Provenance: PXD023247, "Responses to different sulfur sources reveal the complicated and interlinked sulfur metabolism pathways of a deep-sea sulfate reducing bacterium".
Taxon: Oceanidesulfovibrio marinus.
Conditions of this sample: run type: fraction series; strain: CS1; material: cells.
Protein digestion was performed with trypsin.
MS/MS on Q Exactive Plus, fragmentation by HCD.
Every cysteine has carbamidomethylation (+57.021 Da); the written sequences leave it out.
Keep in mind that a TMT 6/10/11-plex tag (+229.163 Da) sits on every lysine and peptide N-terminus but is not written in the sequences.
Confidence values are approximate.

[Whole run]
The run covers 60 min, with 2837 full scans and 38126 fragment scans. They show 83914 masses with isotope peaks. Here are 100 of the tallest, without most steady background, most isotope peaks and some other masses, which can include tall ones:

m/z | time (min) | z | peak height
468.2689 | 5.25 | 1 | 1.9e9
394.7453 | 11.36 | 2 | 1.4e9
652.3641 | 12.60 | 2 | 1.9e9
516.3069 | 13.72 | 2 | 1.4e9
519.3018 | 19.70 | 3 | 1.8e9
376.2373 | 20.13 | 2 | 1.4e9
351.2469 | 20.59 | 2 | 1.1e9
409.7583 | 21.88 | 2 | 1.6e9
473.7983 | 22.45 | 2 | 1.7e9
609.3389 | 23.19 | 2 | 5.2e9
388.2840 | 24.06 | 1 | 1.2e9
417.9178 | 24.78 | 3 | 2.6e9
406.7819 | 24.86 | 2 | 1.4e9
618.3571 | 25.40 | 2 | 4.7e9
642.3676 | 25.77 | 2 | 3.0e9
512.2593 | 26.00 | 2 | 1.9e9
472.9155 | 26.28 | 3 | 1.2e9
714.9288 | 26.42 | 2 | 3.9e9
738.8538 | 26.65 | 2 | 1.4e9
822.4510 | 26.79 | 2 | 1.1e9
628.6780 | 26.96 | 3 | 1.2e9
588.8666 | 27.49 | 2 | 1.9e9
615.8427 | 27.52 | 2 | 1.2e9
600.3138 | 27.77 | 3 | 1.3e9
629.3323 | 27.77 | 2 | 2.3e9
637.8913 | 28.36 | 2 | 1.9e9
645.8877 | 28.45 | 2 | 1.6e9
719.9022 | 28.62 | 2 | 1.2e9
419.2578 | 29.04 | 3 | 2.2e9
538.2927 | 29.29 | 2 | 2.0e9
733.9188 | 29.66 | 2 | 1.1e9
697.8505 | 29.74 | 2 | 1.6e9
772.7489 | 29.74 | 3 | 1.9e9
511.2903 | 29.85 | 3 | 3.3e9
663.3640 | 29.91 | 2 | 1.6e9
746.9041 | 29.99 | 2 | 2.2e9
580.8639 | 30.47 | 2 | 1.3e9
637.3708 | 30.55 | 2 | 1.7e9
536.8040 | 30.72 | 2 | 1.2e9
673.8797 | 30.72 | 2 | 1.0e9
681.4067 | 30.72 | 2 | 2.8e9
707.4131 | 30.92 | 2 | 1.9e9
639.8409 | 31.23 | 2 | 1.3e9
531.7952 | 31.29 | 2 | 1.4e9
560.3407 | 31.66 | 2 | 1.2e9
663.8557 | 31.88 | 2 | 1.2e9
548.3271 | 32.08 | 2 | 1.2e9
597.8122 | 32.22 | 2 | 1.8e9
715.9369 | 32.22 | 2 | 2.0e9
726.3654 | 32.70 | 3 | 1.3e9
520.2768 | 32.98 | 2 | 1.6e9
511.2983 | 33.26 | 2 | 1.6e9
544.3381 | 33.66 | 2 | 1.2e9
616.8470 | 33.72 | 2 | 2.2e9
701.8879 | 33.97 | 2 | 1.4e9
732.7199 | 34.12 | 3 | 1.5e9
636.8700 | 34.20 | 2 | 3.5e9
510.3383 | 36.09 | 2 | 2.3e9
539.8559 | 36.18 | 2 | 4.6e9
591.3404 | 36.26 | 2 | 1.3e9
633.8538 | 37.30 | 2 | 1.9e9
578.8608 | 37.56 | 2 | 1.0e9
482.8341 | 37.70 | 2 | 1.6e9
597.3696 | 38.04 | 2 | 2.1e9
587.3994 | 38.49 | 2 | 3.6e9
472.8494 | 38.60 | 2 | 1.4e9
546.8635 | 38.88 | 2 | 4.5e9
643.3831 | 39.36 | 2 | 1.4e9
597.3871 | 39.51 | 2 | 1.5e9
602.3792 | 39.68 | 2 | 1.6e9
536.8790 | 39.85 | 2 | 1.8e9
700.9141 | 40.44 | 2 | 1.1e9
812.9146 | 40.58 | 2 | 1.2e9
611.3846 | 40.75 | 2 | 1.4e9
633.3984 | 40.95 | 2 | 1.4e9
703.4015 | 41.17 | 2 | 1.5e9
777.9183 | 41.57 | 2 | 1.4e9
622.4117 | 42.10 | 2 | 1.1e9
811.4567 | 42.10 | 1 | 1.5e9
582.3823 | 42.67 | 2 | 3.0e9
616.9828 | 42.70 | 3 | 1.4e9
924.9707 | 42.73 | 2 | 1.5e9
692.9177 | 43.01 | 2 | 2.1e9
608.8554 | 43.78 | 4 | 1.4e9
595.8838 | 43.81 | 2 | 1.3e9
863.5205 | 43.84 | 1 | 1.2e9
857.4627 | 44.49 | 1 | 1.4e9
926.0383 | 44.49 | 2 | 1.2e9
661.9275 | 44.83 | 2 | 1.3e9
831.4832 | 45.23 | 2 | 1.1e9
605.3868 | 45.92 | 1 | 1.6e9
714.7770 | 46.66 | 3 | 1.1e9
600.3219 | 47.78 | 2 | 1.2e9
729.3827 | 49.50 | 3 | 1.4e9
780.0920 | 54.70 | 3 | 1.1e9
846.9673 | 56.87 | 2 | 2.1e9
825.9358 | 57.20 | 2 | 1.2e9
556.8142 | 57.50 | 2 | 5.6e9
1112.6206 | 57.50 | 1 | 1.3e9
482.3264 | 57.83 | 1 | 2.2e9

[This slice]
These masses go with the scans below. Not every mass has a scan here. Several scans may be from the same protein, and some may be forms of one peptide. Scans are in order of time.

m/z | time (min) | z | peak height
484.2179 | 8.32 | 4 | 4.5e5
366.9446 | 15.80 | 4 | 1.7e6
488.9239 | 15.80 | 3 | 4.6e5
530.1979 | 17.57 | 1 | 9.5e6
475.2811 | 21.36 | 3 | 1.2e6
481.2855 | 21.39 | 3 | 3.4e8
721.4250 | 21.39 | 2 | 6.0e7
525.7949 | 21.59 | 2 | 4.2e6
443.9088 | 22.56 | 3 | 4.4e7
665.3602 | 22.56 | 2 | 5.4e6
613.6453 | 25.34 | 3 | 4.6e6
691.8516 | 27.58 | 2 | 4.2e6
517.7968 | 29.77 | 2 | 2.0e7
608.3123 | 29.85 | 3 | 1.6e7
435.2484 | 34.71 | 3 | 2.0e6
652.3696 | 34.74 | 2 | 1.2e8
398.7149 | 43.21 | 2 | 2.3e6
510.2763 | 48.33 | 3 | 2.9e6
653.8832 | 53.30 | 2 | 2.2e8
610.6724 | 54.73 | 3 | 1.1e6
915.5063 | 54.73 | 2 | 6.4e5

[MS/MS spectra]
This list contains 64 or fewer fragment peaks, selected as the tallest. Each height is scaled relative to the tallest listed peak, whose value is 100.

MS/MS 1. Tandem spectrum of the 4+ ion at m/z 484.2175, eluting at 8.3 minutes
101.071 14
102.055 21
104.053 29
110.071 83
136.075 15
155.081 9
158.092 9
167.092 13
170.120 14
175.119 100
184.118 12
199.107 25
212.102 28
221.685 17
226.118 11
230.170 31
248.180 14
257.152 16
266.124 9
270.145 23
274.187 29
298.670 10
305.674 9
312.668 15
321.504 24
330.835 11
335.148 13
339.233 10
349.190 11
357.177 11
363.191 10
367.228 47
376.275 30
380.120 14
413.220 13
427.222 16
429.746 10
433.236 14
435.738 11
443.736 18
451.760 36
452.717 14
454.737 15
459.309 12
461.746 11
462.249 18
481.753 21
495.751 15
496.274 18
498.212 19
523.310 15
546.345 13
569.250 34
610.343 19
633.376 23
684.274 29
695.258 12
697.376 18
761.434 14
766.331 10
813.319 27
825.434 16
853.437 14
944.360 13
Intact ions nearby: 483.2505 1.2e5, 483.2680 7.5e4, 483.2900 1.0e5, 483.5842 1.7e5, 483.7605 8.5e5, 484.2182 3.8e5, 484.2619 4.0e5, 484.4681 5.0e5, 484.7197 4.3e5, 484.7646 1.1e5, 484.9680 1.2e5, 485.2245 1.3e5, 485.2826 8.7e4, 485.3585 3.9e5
Matched peaks: 175.119 = y1 +R | 335.148 = y2 +C | 498.212 = y3 +Y | 569.250 = y4 +A | 684.274 = y5 +D | 813.319 = y6 +E | 944.360 = y7 +M | 367.228 = b1 +H | 184.118 = b1(2+) | 496.274 = b2 +E | 312.668 = b3(2+) +Q | 363.191 = b4(2+) +T | 853.437 = b6 +AG | 427.222 = b6(2+) | 495.751 = b7(2+) +H | 330.835 = b7(3+) | 158.092 = y1-NH3 | 339.233 = a1 | 266.124 = AGH internal | 101.071 = immonium Q | 102.055 = immonium E | 104.053 = immonium M | 110.071 = immonium H | 136.075 = immonium Y | 230.170 = tag ion
Likeliest peptide: HEQTAGHMEDAYCR
ID confidence: almost certain

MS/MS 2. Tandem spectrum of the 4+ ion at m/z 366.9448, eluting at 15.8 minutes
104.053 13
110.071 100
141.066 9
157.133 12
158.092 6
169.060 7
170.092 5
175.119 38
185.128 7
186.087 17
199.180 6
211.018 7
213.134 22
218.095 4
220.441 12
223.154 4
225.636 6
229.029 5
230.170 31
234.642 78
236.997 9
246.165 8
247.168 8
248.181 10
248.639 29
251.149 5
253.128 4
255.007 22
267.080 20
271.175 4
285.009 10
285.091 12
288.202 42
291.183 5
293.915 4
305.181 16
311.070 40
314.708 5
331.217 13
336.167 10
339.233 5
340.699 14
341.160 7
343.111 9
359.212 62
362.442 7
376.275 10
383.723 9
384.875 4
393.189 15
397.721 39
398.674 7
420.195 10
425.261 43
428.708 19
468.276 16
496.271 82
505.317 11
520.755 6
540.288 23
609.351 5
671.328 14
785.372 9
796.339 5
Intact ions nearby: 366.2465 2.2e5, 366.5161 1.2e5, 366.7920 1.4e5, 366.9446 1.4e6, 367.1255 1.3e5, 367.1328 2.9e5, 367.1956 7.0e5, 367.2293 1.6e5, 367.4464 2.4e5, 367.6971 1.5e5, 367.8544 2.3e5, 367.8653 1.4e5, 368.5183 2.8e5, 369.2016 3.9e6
Matched peaks: 175.119 = y1 +R | 288.202 = y2 +L | 425.261 = y3 +H | 213.134 = y3(2+) | 540.288 = y4 +D | 671.328 = y5 +M | 336.167 = y5(2+) | 785.372 = y6 +N | 393.189 = y6(2+) | 428.708 = y7(2+) +A | 359.212 = b1 +E | 496.271 = b2 +H | 248.639 = b2(2+) | 609.351 = b3 +L | 305.181 = b3(2+) | 340.699 = b4(2+) +A | 397.721 = b5(2+) +N | 520.755 = b7(2+) +MD | 158.092 = y1-NH3 | 271.175 = y2-NH3 | 420.195 = y7-NH3(2+) | 331.217 = a1 | 468.276 = a2 | 362.442 = prec-H2O(4+) | 157.133 = LA-CO internal | 185.128 = LA internal | 186.087 = AN internal | 223.154 = HL-CO internal | 251.149 = HL internal | 104.053 = immonium M | 110.071 = immonium H | 230.170 = tag ion
Likeliest peptide: EHLANMDHLR
ID confidence: almost certain

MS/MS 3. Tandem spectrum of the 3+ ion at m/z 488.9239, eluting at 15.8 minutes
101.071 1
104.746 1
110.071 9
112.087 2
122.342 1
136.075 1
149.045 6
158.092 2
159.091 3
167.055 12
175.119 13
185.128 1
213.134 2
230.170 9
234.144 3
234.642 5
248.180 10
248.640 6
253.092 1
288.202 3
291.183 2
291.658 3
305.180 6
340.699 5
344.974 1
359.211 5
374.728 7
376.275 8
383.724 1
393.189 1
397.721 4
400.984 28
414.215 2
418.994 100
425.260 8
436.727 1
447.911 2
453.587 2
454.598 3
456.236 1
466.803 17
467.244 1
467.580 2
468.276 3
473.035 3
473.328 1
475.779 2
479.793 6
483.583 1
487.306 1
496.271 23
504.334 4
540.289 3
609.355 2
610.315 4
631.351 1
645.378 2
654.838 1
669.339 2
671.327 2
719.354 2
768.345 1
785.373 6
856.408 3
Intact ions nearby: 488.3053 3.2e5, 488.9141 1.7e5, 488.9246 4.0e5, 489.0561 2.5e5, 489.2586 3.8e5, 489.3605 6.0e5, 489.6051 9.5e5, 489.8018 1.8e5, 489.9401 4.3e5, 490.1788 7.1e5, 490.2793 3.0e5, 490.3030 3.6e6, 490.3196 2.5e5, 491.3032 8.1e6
Same neutral mass as scan 2, in a different charge state and at about the same time. Recurring here: scan 2's y1, y2, y3, y3(2+), y4, y5, y6 and y6(2+).
Matched peaks: 175.119 = y1 +R | 288.202 = y2 +L | 425.260 = y3 +H | 213.134 = y3(2+) | 540.289 = y4 +D | 671.327 = y5 +M | 785.373 = y6 +N | 393.189 = y6(2+) | 856.408 = y7 +A | 359.211 = b1 +E | 496.271 = b2 +H | 248.640 = b2(2+) | 609.355 = b3 +L | 305.180 = b3(2+) | 340.699 = b4(2+) +A | 397.721 = b5(2+) +N | 158.092 = y1-NH3 | 768.345 = y6-NH3 | 468.276 = a2 | 110.071 = immonium H | 112.087 = immonium R-NH3 | 230.170 = tag ion
Likeliest peptide: EHLANMDHLR
ID confidence: almost certain

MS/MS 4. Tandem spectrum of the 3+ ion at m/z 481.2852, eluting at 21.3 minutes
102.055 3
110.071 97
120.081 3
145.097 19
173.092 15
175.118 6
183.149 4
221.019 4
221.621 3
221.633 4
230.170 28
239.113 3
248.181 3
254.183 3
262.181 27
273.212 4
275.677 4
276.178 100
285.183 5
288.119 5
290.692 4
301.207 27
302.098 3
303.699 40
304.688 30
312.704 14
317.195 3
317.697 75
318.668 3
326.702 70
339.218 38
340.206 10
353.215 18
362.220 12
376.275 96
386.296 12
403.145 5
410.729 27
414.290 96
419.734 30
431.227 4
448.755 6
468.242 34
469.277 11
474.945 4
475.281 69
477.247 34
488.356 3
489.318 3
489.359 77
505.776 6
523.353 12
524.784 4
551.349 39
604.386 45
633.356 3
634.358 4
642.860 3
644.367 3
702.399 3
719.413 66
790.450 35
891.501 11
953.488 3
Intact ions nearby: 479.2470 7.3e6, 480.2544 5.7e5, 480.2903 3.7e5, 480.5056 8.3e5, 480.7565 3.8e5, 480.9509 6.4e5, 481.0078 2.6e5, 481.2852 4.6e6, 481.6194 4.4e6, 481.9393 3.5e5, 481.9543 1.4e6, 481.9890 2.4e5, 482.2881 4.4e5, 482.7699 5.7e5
Matched peaks: 376.275 = y1 +K | 489.359 = y2 +L | 604.386 = y3 +D | 719.413 = y4 +D | 790.450 = y5 +A | 891.501 = y6 +T | 301.207 = b1 +A | 414.290 = b2 +I | 551.349 = b3 +H | 276.178 = b3(2+) | 326.702 = b4(2+) +T | 362.220 = b5(2+) +A | 419.734 = b6(2+) +D | 953.488 = b7 +D | 477.247 = b7(2+) | 505.776 = y7-H2O(2+) | 317.697 = b4-H2O(2+) | 353.215 = b5-H2O(2+) | 410.729 = b6-H2O(2+) | 468.242 = b7-H2O(2+) | 524.784 = b8-H2O(2+) | 273.212 = a1 | 386.296 = a2 | 523.353 = a3 | 475.281 = prec-H2O(3+) | 145.097 = TA-CO internal | 173.092 = TA internal | 239.113 = HT internal | 288.119 = TAD internal | 302.098 = ADD internal | 403.145 = TADD internal | 110.071 = immonium H | 230.170 = tag ion
Likeliest peptide: AIHTADDLK
ID confidence: almost certain

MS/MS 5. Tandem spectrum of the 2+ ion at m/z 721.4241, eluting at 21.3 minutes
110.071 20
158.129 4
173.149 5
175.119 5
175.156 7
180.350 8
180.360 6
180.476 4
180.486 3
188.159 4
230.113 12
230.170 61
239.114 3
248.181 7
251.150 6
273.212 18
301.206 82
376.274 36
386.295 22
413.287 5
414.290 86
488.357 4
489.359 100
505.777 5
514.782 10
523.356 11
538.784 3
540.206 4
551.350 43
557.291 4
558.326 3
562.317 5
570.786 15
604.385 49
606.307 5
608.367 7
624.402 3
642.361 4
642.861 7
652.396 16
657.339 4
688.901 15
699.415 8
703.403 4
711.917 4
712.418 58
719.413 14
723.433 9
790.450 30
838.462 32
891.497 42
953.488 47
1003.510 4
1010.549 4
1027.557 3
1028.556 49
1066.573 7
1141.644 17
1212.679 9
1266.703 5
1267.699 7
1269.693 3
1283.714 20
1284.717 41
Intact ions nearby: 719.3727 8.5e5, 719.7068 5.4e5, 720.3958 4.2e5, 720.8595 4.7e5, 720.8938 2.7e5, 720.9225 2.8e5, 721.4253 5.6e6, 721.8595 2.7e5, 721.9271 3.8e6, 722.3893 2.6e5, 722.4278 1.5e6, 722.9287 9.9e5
The same neutral mass as scan 4, at another charge and at about the same time. Recurring here: scan 4's b3, b7, y1, y2, y3, y4, y5 and y6.
Matched peaks: 376.274 = y1 +K | 489.359 = y2 +L | 604.385 = y3 +D | 719.413 = y4 +D | 790.450 = y5 +A | 891.497 = y6 +T | 1028.556 = y7 +H | 514.782 = y7(2+) | 1141.644 = y8 +I | 301.206 = b1 +A | 414.290 = b2 +I | 551.350 = b3 +H | 652.396 = b4 +T | 723.433 = b5 +A | 838.462 = b6 +D | 953.488 = b7 +D | 1066.573 = b8 +L | 1010.549 = y7-H2O | 505.777 = y7-H2O(2+) | 562.317 = y8-H2O(2+) | 273.212 = a1 | 386.295 = a2 | 523.356 = a3 | 624.402 = a4 | 712.418 = prec-H2O(2+) | 239.114 = HT internal | 251.150 = IH internal | 110.071 = immonium H | 230.170 = tag ion
Likeliest peptide: AIHTADDLK
ID confidence: almost certain

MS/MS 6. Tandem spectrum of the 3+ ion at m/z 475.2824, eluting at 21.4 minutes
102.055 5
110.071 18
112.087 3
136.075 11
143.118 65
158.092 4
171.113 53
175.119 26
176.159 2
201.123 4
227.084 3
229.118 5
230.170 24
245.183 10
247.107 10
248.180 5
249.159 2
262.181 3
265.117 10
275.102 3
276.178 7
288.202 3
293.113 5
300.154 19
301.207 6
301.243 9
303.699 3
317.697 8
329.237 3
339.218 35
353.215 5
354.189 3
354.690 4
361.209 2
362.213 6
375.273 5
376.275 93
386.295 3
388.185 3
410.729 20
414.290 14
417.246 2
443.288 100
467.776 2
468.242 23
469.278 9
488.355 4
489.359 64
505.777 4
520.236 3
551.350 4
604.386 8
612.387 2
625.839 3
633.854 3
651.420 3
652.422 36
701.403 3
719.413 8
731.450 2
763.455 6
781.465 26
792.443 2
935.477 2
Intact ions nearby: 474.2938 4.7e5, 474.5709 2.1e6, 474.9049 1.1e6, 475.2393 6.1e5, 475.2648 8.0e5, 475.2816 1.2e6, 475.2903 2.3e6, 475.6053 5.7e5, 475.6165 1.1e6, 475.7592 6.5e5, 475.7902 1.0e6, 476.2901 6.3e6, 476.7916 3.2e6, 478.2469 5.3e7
Relative to scan 5, the neutral mass is about 18.01 Da lighter. Shared peaks include scan 5's b1, b2, b3, y1, y2, y3 and y4. Moved by the same mass, divided by the ion's charge: that scan's b7 to 935.477, y7(2+) to 505.777.
Matched peaks: 376.275 = y1 +K | 489.359 = y2 +L | 245.183 = y2(2+) | 604.386 = y3 +D | 719.413 = y4 +D | 505.777 = y7(2+) +HT(-h2o)A | 301.207 = b1 +A | 414.290 = b2 +I | 551.350 = b3 +H | 276.178 = b3(2+) | 317.697 = b4(2+) +T(-h2o) | 353.215 = b5(2+) +A | 410.729 = b6(2+) +D | 935.477 = b7 +D | 468.242 = b7(2+) | 701.403 = y4-H2O | 386.295 = a2 | 469.278 = prec-H2O(3+) | 110.071 = immonium H | 230.170 = tag ion
Likeliest peptide: AIHT(-h2o)ADDLK
ID confidence: highly likely

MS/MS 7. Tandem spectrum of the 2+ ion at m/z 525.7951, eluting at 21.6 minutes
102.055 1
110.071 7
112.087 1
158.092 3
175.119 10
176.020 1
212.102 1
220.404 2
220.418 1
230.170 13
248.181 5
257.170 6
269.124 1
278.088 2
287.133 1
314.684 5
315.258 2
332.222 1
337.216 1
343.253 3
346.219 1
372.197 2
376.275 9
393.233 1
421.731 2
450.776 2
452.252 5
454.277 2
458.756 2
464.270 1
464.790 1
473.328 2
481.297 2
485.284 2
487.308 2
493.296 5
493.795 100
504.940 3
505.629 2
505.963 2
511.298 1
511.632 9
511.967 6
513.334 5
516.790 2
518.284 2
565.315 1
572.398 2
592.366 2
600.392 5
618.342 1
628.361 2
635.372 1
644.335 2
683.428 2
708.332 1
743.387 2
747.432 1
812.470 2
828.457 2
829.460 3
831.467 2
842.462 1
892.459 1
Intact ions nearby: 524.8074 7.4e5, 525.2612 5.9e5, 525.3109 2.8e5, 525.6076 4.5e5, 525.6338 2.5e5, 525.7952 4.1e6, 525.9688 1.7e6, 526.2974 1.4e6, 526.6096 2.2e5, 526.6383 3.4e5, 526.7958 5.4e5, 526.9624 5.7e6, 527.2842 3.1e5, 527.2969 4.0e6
Matched peaks: 175.119 = y1 +R | 708.332 = y6 | 343.253 = b1 +I | 487.308 = b3 +SG | 600.392 = b4 +L | 747.432 = b5 +M(ox) | 158.092 = y1-NH3 | 287.133 = y2-NH3 | 644.335 = y6-CH4SO | 683.428 = b5-CH4SO | 812.470 = b6-CH4SO | 315.258 = a1 | 572.398 = a4 | 493.795 = prec-CH4SO(2+) | 516.790 = prec-H2O(2+) | 102.055 = immonium E | 112.087 = immonium R-NH3 | 230.170 = tag ion
Likeliest peptide: ISGLM(ox)ER
ID confidence: highly likely

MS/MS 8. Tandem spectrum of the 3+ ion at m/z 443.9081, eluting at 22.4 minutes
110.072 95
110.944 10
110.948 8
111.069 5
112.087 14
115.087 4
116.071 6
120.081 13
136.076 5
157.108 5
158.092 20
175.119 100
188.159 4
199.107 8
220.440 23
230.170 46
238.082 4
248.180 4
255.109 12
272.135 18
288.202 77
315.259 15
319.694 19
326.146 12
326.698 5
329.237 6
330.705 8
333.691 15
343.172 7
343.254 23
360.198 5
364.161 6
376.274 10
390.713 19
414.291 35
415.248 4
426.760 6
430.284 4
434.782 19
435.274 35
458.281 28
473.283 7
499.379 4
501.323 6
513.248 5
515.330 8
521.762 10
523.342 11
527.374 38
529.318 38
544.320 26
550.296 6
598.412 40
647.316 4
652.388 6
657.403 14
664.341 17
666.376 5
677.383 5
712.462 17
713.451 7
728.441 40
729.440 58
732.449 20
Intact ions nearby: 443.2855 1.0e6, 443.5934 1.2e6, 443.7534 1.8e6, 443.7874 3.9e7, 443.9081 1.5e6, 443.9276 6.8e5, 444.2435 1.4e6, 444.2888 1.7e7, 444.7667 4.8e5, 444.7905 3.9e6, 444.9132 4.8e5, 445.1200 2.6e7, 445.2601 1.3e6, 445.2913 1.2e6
Matched peaks: 175.119 = y1 +R | 288.202 = y2 +I | 550.296 = y4 +FD | 664.341 = y5 +N | 329.237 = b1 +V | 458.281 = b2 +E | 529.318 = b3 +A | 666.376 = b4 +H | 333.691 = b4(2+) | 390.713 = b5(2+) +N | 521.762 = b7(2+) +FD | 157.108 = y1-H2O | 158.092 = y1-NH3 | 647.316 = y5-NH3 | 513.248 = b7-NH3(2+) | 430.284 = a2 | 501.323 = a3 | 110.072 = immonium H | 112.087 = immonium R-NH3 | 120.081 = immonium F | 230.170 = tag ion
Likeliest peptide: VEAHNFDIR
ID confidence: almost certain

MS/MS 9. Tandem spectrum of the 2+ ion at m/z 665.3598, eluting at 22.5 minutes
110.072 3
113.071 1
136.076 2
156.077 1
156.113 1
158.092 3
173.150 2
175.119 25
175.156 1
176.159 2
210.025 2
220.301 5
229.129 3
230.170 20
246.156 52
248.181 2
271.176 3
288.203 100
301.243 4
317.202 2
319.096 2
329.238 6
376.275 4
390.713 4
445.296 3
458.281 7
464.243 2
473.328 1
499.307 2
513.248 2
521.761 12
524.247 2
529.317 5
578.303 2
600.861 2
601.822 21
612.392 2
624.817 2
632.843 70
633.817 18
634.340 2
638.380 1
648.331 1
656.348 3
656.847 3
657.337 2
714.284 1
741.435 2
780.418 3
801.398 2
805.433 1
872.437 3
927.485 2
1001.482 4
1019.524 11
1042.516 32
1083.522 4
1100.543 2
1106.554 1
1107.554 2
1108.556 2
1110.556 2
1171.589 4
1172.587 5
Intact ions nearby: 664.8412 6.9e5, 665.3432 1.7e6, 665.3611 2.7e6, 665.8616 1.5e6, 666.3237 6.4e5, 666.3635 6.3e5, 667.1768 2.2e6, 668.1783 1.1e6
The same neutral mass as scan 8, at another charge and at about the same time. The peaks in common include scan 8's b1, b2, b3, b5(2+), b7(2+), y1 and y2.
Matched peaks: 175.119 = y1 +R | 288.203 = y2 +I | 801.398 = y6 | 872.437 = y7 +A | 1001.482 = y8 +E | 329.238 = b1 +V | 458.281 = b2 +E | 529.317 = b3 +A | 780.418 = b5 +HN | 390.713 = b5(2+) | 927.485 = b6 +F | 464.243 = b6(2+) | 1042.516 = b7 +D | 521.761 = b7(2+) | 578.303 = b8(2+) +I | 158.092 = y1-NH3 | 271.176 = y2-NH3 | 513.248 = b7-NH3(2+) | 301.243 = a1 | 656.348 = prec-H2O(2+) | 656.847 = prec-NH3(2+) | 110.072 = immonium H | 230.170 = tag ion
Likeliest peptide: VEAHNFDIR
ID confidence: almost certain

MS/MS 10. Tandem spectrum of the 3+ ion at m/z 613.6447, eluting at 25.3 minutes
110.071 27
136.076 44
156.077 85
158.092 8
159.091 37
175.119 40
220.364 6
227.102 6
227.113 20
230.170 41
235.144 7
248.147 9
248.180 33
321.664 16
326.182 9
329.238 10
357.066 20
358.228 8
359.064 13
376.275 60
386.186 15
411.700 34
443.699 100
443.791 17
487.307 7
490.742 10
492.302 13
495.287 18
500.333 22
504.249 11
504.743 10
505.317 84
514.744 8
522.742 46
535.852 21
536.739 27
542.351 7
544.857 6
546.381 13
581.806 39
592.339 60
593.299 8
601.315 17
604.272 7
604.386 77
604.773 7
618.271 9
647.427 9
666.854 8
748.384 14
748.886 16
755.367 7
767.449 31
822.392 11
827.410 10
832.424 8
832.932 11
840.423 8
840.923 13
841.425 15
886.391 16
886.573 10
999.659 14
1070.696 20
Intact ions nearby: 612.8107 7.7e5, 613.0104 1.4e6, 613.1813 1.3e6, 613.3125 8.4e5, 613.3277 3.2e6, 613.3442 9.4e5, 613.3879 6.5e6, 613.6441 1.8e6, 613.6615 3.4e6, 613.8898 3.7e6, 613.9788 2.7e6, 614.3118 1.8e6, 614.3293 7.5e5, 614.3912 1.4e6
Matched peaks: 376.275 = y1 +K | 505.317 = y2 +E | 604.386 = y3 +V | 767.449 = y4 +Y | 358.228 = b1 +Q | 495.287 = b2 +H | 248.147 = b2(2+) | 321.664 = b3(2+) +M(ox) | 386.186 = b4(2+) +E | 886.391 = b5 +D | 443.699 = b5(2+) | 536.739 = b6(2+) +W | 618.271 = b7(2+) +Y | 487.307 = y2-H2O | 822.392 = b5-CH4SO | 110.071 = immonium H | 136.076 = immonium Y | 159.091 = immonium W | 230.170 = tag ion
Likeliest peptide: QHM(ox)EDWYVEK
ID confidence: almost certain

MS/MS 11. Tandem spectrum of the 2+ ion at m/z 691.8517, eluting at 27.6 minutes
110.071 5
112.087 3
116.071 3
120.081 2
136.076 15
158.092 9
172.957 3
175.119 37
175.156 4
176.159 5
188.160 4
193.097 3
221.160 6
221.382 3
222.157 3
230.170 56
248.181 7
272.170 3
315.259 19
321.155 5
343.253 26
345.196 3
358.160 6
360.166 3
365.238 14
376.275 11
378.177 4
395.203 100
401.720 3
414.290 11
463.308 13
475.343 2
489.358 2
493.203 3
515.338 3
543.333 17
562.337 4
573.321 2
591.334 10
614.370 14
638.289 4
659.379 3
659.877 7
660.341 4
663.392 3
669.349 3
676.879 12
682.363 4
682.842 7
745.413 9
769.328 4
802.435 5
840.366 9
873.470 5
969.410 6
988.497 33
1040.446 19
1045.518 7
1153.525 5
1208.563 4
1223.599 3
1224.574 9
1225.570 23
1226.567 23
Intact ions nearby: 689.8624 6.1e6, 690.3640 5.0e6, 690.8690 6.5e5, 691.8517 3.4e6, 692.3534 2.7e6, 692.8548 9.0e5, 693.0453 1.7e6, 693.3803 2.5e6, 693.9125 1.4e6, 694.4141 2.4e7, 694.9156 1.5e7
Matched peaks: 175.119 = y1 +R | 395.203 = y3 +GY | 638.289 = y6 +GAD | 769.328 = y7 +M | 840.366 = y8 +A | 969.410 = y9 +E | 1040.446 = y10 +A | 343.253 = b1 +I | 414.290 = b2 +A | 543.333 = b3 +E | 614.370 = b4 +A | 745.413 = b5 +M | 802.435 = b6 +G | 873.470 = b7 +A | 988.497 = b8 +D | 1045.518 = b9 +G | 158.092 = y1-NH3 | 321.155 = y2-NH3 | 378.177 = y3-NH3 | 493.203 = y4-NH3 | 315.259 = a1 | 515.338 = a3 | 682.842 = prec-H2O(2+) | 112.087 = immonium R-NH3 | 136.076 = immonium Y | 230.170 = tag ion
Likeliest peptide: IAEAMGADGYR
ID confidence: almost certain

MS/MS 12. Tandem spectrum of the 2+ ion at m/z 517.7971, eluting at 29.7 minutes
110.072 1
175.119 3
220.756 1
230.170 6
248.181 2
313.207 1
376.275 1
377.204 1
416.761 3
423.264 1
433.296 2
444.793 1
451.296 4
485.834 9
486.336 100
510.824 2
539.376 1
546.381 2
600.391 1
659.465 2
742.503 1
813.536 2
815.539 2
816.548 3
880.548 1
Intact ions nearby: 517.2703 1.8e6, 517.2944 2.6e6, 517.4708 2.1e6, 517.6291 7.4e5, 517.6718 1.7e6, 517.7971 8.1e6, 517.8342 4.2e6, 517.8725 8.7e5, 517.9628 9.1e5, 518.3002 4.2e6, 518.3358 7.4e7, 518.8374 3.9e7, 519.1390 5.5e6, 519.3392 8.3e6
Matched peaks: 175.119 = y1 +R | 600.391 = b4 | 230.170 = tag ion
Likeliest peptide: ISGLMER
ID confidence: highly likely

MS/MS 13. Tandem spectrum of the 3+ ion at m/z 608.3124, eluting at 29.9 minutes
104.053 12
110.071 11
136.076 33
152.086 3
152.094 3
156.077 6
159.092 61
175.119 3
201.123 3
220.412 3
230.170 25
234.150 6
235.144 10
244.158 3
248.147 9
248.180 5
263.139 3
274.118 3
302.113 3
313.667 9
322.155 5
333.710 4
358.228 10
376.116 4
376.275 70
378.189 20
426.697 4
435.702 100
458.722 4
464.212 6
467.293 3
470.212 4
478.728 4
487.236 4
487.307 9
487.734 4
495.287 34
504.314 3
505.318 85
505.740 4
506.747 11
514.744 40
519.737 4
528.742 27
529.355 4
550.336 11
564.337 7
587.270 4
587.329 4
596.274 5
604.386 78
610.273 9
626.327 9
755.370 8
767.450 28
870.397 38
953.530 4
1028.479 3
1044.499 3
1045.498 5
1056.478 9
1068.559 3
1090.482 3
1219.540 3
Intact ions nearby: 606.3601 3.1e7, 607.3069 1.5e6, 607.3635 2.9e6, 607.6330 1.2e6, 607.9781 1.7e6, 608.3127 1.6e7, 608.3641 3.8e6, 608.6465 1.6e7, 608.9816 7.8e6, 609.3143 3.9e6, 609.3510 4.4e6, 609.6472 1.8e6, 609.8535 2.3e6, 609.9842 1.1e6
Against scan 10, this peptide measures about 16.00 Da lighter. Recurring here: scan 10's b1, b2, b2(2+), y1, y2, y3 and y4. Shifted by that mass, divided by the ion's charge: scan 10's b3(2+) to 313.667, b4(2+) to 378.189, b5 to 870.397, b5(2+) to 435.702, b6(2+) to 528.742.
Matched peaks: 376.275 = y1 +K | 505.318 = y2 +E | 604.386 = y3 +V | 767.450 = y4 +Y | 953.530 = y5 +W | 1068.559 = y6 +D | 358.228 = b1 +Q | 495.287 = b2 +H | 248.147 = b2(2+) | 626.327 = b3 +M | 313.667 = b3(2+) | 755.370 = b4 +E | 378.189 = b4(2+) | 870.397 = b5 +D | 435.702 = b5(2+) | 1056.478 = b6 +W | 528.742 = b6(2+) | 1219.540 = b7 +Y | 610.273 = b7(2+) | 487.307 = y2-H2O | 244.158 = y2-H2O(2+) | 426.697 = b5-H2O(2+) | 519.737 = b6-H2O(2+) | 467.293 = a2 | 1028.479 = a6 | 235.144 = YV-CO internal | 263.139 = YV internal | 274.118 = DW-CO internal | 302.113 = DW internal | 376.116 = MED internal | 104.053 = immonium M | 110.071 = immonium H | 136.076 = immonium Y | 159.092 = immonium W | 230.170 = tag ion
Likeliest peptide: QHMEDWYVEK
ID confidence: almost certain

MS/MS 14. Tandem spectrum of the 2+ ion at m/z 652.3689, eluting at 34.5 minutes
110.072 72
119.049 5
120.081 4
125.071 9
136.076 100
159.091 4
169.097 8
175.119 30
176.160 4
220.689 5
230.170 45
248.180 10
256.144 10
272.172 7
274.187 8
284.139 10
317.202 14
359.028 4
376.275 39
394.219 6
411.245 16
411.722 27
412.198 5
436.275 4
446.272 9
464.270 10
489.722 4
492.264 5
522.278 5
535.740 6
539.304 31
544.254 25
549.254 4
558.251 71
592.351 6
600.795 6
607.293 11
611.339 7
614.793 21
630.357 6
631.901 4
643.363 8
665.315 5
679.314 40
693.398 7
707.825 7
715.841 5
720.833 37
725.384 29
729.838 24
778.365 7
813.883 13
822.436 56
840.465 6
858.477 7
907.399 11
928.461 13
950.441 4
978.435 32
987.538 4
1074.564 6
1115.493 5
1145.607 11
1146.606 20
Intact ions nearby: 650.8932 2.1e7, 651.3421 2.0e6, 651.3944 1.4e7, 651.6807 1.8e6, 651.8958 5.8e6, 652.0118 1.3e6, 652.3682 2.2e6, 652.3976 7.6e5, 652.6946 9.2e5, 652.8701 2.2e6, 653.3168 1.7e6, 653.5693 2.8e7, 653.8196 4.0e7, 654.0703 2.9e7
Matched peaks: 376.275 = y1 +K | 592.351 = y3 +TD | 693.398 = y4 +T | 840.465 = y5 +F | 987.538 = y6 +F | 317.202 = b1 +S | 464.270 = b2 +F | 611.339 = b3 +F | 928.461 = b6 +TTD | 436.275 = a2 | 643.363 = prec-H2O(2+) | 120.081 = immonium F | 230.170 = tag ion
Likeliest peptide: SFFTTDK
ID confidence: highly likely

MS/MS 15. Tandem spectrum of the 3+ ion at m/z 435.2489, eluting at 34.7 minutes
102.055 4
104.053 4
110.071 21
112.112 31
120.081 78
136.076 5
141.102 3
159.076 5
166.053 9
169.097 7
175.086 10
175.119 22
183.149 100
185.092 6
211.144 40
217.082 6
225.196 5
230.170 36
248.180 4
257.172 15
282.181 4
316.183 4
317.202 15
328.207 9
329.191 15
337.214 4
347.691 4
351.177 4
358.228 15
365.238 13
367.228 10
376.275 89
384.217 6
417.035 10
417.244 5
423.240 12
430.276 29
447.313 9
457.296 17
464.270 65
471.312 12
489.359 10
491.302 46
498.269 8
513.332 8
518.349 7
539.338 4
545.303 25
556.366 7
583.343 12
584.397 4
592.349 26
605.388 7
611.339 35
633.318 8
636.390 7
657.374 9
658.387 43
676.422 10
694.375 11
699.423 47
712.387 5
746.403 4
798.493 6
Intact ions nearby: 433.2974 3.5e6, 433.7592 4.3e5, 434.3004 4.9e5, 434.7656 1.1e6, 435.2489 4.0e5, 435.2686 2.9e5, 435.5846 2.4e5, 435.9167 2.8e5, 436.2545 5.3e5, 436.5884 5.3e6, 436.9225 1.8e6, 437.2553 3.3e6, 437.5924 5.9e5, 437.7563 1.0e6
The same neutral mass as scan 14, in a different charge state and at about the same time. Shared peaks include that scan's b1, b2, b3, y1 and y3.
Matched peaks: 376.275 = y1 +K | 491.302 = y2 +D | 592.349 = y3 +T | 317.202 = b1 +S | 464.270 = b2 +F | 611.339 = b3 +F | 712.387 = b4 +T | 694.375 = b4-H2O | 583.343 = a3 | 120.081 = immonium F | 230.170 = tag ion
Likeliest peptide: SFFTTDK
ID confidence: almost certain

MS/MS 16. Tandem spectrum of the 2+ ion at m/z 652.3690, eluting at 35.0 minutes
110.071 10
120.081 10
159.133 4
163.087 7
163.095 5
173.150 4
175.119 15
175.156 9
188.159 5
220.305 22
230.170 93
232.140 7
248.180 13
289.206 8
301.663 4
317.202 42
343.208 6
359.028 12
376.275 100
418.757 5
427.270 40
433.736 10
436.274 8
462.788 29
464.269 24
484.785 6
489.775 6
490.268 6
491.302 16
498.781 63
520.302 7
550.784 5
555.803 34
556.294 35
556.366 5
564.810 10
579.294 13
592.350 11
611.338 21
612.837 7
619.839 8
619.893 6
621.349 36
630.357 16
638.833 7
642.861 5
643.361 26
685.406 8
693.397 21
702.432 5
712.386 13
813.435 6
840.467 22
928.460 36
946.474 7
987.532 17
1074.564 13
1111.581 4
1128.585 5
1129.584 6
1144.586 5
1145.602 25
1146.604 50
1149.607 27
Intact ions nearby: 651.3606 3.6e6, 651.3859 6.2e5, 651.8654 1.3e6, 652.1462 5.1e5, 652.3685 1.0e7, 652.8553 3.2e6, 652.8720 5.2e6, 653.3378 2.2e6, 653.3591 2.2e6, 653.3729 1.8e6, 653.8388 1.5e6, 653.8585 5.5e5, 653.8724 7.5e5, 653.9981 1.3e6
Same precursor as scan 14. Recurring here: scan 14's b2, b3, b6, y1, y3, y4, y5 and y6.
Matched peaks: 376.275 = y1 +K | 491.302 = y2 +D | 592.350 = y3 +T | 693.397 = y4 +T | 840.467 = y5 +F | 987.532 = y6 +F | 317.202 = b1 +S | 464.269 = b2 +F | 611.338 = b3 +F | 712.386 = b4 +T | 813.435 = b5 +T | 928.460 = b6 +D | 289.206 = a1 | 436.274 = a2 | 643.361 = prec-H2O(2+) | 120.081 = immonium F | 230.170 = tag ion
Likeliest peptide: SFFTTDK
ID confidence: almost certain

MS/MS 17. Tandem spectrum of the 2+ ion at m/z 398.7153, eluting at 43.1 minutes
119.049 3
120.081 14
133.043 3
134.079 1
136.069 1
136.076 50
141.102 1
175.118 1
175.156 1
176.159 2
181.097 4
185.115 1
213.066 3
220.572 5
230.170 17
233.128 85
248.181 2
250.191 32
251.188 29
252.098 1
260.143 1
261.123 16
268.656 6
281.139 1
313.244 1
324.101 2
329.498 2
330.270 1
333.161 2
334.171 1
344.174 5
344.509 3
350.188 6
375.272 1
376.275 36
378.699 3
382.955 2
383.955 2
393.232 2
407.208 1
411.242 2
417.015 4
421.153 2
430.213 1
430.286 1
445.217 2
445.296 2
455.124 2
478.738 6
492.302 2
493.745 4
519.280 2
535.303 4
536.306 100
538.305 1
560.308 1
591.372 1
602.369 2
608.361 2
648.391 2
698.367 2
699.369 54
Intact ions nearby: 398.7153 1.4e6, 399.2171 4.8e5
Matched peaks: nothing assigned
Likeliest peptide: none found

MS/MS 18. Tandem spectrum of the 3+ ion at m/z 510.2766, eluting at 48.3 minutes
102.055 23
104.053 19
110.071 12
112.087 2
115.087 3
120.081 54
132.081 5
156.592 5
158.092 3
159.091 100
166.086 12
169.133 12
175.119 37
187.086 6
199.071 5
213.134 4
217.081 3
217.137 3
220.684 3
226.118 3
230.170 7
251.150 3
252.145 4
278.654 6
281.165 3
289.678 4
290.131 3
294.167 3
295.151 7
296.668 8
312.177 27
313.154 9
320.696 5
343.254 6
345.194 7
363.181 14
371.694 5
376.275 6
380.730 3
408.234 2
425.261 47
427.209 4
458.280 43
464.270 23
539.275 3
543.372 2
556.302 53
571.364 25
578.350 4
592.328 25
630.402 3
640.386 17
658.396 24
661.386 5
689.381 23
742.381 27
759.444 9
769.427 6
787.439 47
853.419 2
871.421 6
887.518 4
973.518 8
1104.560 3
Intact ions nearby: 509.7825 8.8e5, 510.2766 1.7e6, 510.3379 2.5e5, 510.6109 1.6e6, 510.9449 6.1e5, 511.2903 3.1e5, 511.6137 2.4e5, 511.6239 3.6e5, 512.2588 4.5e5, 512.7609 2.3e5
Matched peaks: 175.119 = y1 +R | 312.177 = y2 +H | 156.592 = y2(2+) | 425.261 = y3 +I | 213.134 = y3(2+) | 556.302 = y4 +M | 278.654 = y4(2+) | 742.381 = y5 +W | 371.694 = y5(2+) | 871.421 = y6 +E | 343.254 = b1 +L | 458.280 = b2 +D | 571.364 = b3 +L | 658.396 = b4 +S | 787.439 = b5 +E | 973.518 = b6 +W | 1104.560 = b7 +M | 158.092 = y1-NH3 | 294.167 = y2-H2O | 295.151 = y2-NH3 | 408.234 = y3-NH3 | 539.275 = y4-NH3 | 363.181 = y5-NH3(2+) | 853.419 = y6-H2O | 427.209 = y6-H2O(2+) | 640.386 = b4-H2O | 769.427 = b5-H2O | 543.372 = a3 | 630.402 = a4 | 759.444 = a5 | 199.071 = SE-H2O internal | 217.081 = SE internal | 251.150 = IH internal | 102.055 = immonium E | 104.053 = immonium M | 110.071 = immonium H | 112.087 = immonium R-NH3 | 159.091 = immonium W | 230.170 = tag ion
Likeliest peptide: LDLSEWMIHR
ID confidence: almost certain

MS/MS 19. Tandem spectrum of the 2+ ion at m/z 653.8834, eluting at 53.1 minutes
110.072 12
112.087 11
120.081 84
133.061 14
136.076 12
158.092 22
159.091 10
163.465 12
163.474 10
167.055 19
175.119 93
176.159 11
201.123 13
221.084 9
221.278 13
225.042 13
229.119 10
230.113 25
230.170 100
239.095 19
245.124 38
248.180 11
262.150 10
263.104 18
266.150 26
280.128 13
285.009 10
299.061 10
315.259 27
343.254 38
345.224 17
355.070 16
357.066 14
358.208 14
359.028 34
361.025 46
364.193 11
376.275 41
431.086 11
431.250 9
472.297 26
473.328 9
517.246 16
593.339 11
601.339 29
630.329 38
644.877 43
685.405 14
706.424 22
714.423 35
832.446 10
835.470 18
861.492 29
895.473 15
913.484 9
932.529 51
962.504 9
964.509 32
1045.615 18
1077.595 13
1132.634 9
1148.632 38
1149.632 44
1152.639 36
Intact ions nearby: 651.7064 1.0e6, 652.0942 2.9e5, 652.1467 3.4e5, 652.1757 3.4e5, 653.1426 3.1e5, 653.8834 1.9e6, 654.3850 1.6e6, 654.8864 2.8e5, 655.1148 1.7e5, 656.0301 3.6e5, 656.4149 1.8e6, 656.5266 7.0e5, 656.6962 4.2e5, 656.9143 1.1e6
Matched peaks: 175.119 = y1 +R | 262.150 = y2 +S | 593.339 = y5 +FAL | 706.424 = y6 +L | 835.470 = y7 +E | 964.509 = y8 +E | 343.254 = b1 +L | 472.297 = b2 +E | 601.339 = b3 +E | 714.423 = b4 +L | 861.492 = b5 +F | 932.529 = b6 +A | 1045.615 = b7 +L | 1132.634 = b8 +S | 158.092 = y1-NH3 | 245.124 = y2-NH3 | 358.208 = y3-NH3 | 315.259 = a1 | 644.877 = prec-H2O(2+) | 201.123 = LS internal | 112.087 = immonium R-NH3 | 120.081 = immonium F | 230.170 = tag ion
Likeliest peptide: LEELFALSR
ID confidence: almost certain

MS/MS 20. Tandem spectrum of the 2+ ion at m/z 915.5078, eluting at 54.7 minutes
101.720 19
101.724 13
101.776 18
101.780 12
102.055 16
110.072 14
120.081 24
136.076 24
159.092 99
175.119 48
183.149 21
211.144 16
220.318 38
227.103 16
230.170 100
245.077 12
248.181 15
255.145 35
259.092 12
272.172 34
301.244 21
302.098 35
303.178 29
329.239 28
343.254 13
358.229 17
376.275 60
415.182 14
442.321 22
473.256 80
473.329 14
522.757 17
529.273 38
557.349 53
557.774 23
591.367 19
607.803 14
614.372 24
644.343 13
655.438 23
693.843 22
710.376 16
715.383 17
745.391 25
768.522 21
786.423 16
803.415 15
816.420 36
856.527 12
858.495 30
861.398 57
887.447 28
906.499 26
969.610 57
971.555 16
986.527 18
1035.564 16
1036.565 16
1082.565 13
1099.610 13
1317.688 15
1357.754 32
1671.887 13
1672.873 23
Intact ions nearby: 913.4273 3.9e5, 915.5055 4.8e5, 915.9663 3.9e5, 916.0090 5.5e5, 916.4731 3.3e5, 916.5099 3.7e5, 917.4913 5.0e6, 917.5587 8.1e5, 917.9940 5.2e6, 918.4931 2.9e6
Matched peaks: 175.119 = y1 +R | 272.172 = y2 +P | 856.527 = y8 | 969.610 = y9 +L | 1357.754 = y12 +CLD | 358.229 = b2 +GA | 473.256 = b3 +D | 861.398 = b6 +CLD | 255.145 = y2-NH3 | 906.499 = prec-H2O(2+) | 230.170 = tag ion
Likeliest peptide: GADCLDLSAISLLPR
ID confidence: highly likely

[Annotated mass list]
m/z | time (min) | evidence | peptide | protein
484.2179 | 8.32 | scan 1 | HEQTAGHMEDAYCR | xsc
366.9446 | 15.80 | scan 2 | EHLANMDHLR | secA
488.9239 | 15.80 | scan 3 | EHLANMDHLR | secA
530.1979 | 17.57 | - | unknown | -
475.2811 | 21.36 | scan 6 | AIHT(-h2o)ADDLK | Tripartite ATP-independent transporter solute receptor, DctP family (A0ABX6NGK5)
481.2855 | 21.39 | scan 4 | AIHTADDLK | Tripartite ATP-independent transporter solute receptor, DctP family (A0ABX6NGK5)
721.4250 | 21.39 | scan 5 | AIHTADDLK | Tripartite ATP-independent transporter solute receptor, DctP family (A0ABX6NGK5)
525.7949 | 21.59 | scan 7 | ISGLM(ox)ER | secA
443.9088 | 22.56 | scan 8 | VEAHNFDIR | secA
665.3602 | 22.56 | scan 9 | VEAHNFDIR | secA
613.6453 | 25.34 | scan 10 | QHM(ox)EDWYVEK | Tripartite ATP-independent transporter solute receptor, DctP family (A0ABX6NGK5)
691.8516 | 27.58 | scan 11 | IAEAMGADGYR | xsc
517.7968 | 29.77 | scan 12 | ISGLMER | secA
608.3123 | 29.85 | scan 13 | QHMEDWYVEK | Tripartite ATP-independent transporter solute receptor, DctP family (A0ABX6NGK5)
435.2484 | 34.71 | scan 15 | SFFTTDK | Tripartite ATP-independent transporter solute receptor, DctP family (A0ABX6NGK5)
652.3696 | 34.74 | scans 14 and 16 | SFFTTDK | Tripartite ATP-independent transporter solute receptor, DctP family (A0ABX6NGK5)
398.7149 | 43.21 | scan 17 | unknown | -
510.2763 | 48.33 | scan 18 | LDLSEWMIHR | Peptidase M48 Ste24p (A0ABX6NK60)
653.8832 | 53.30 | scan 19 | LEELFALSR | secA
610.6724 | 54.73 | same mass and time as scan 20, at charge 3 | GADCLDLSAISLLPR | Peptidase M48 Ste24p (A0ABX6NK60)
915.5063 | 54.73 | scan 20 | GADCLDLSAISLLPR | Peptidase M48 Ste24p (A0ABX6NK60)

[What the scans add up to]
- Scans 1 and 11: 2 peptides of Sulfoacetaldehyde acetyltransferase (xsc, A0ABX6NHX6). These scans cover residues 49-62 and 509-519 of its 581 residues.
- Scans 2, 3, 7, 8, 9, 12 and 19: 4 peptides of Protein translocase subunit SecA (secA, A0A6P1ZP92). These scans cover residues 556-562, 587-595, 663-671 and 722-731 of its 839 residues.
- Scans 4, 5, 6, 10, 13, 14, 15 and 16: 3 peptides of Tripartite ATP-independent transporter solute receptor, DctP family (E8L03_12825, A0ABX6NGK5). These scans cover residues 165-180 and 321-330 of its 353 residues.
- Scans 18 and 20: 2 peptides of Peptidase M48 Ste24p (E8L03_19925, A0ABX6NK60). These scans cover residues 536-545 and 606-620 of its 692 residues.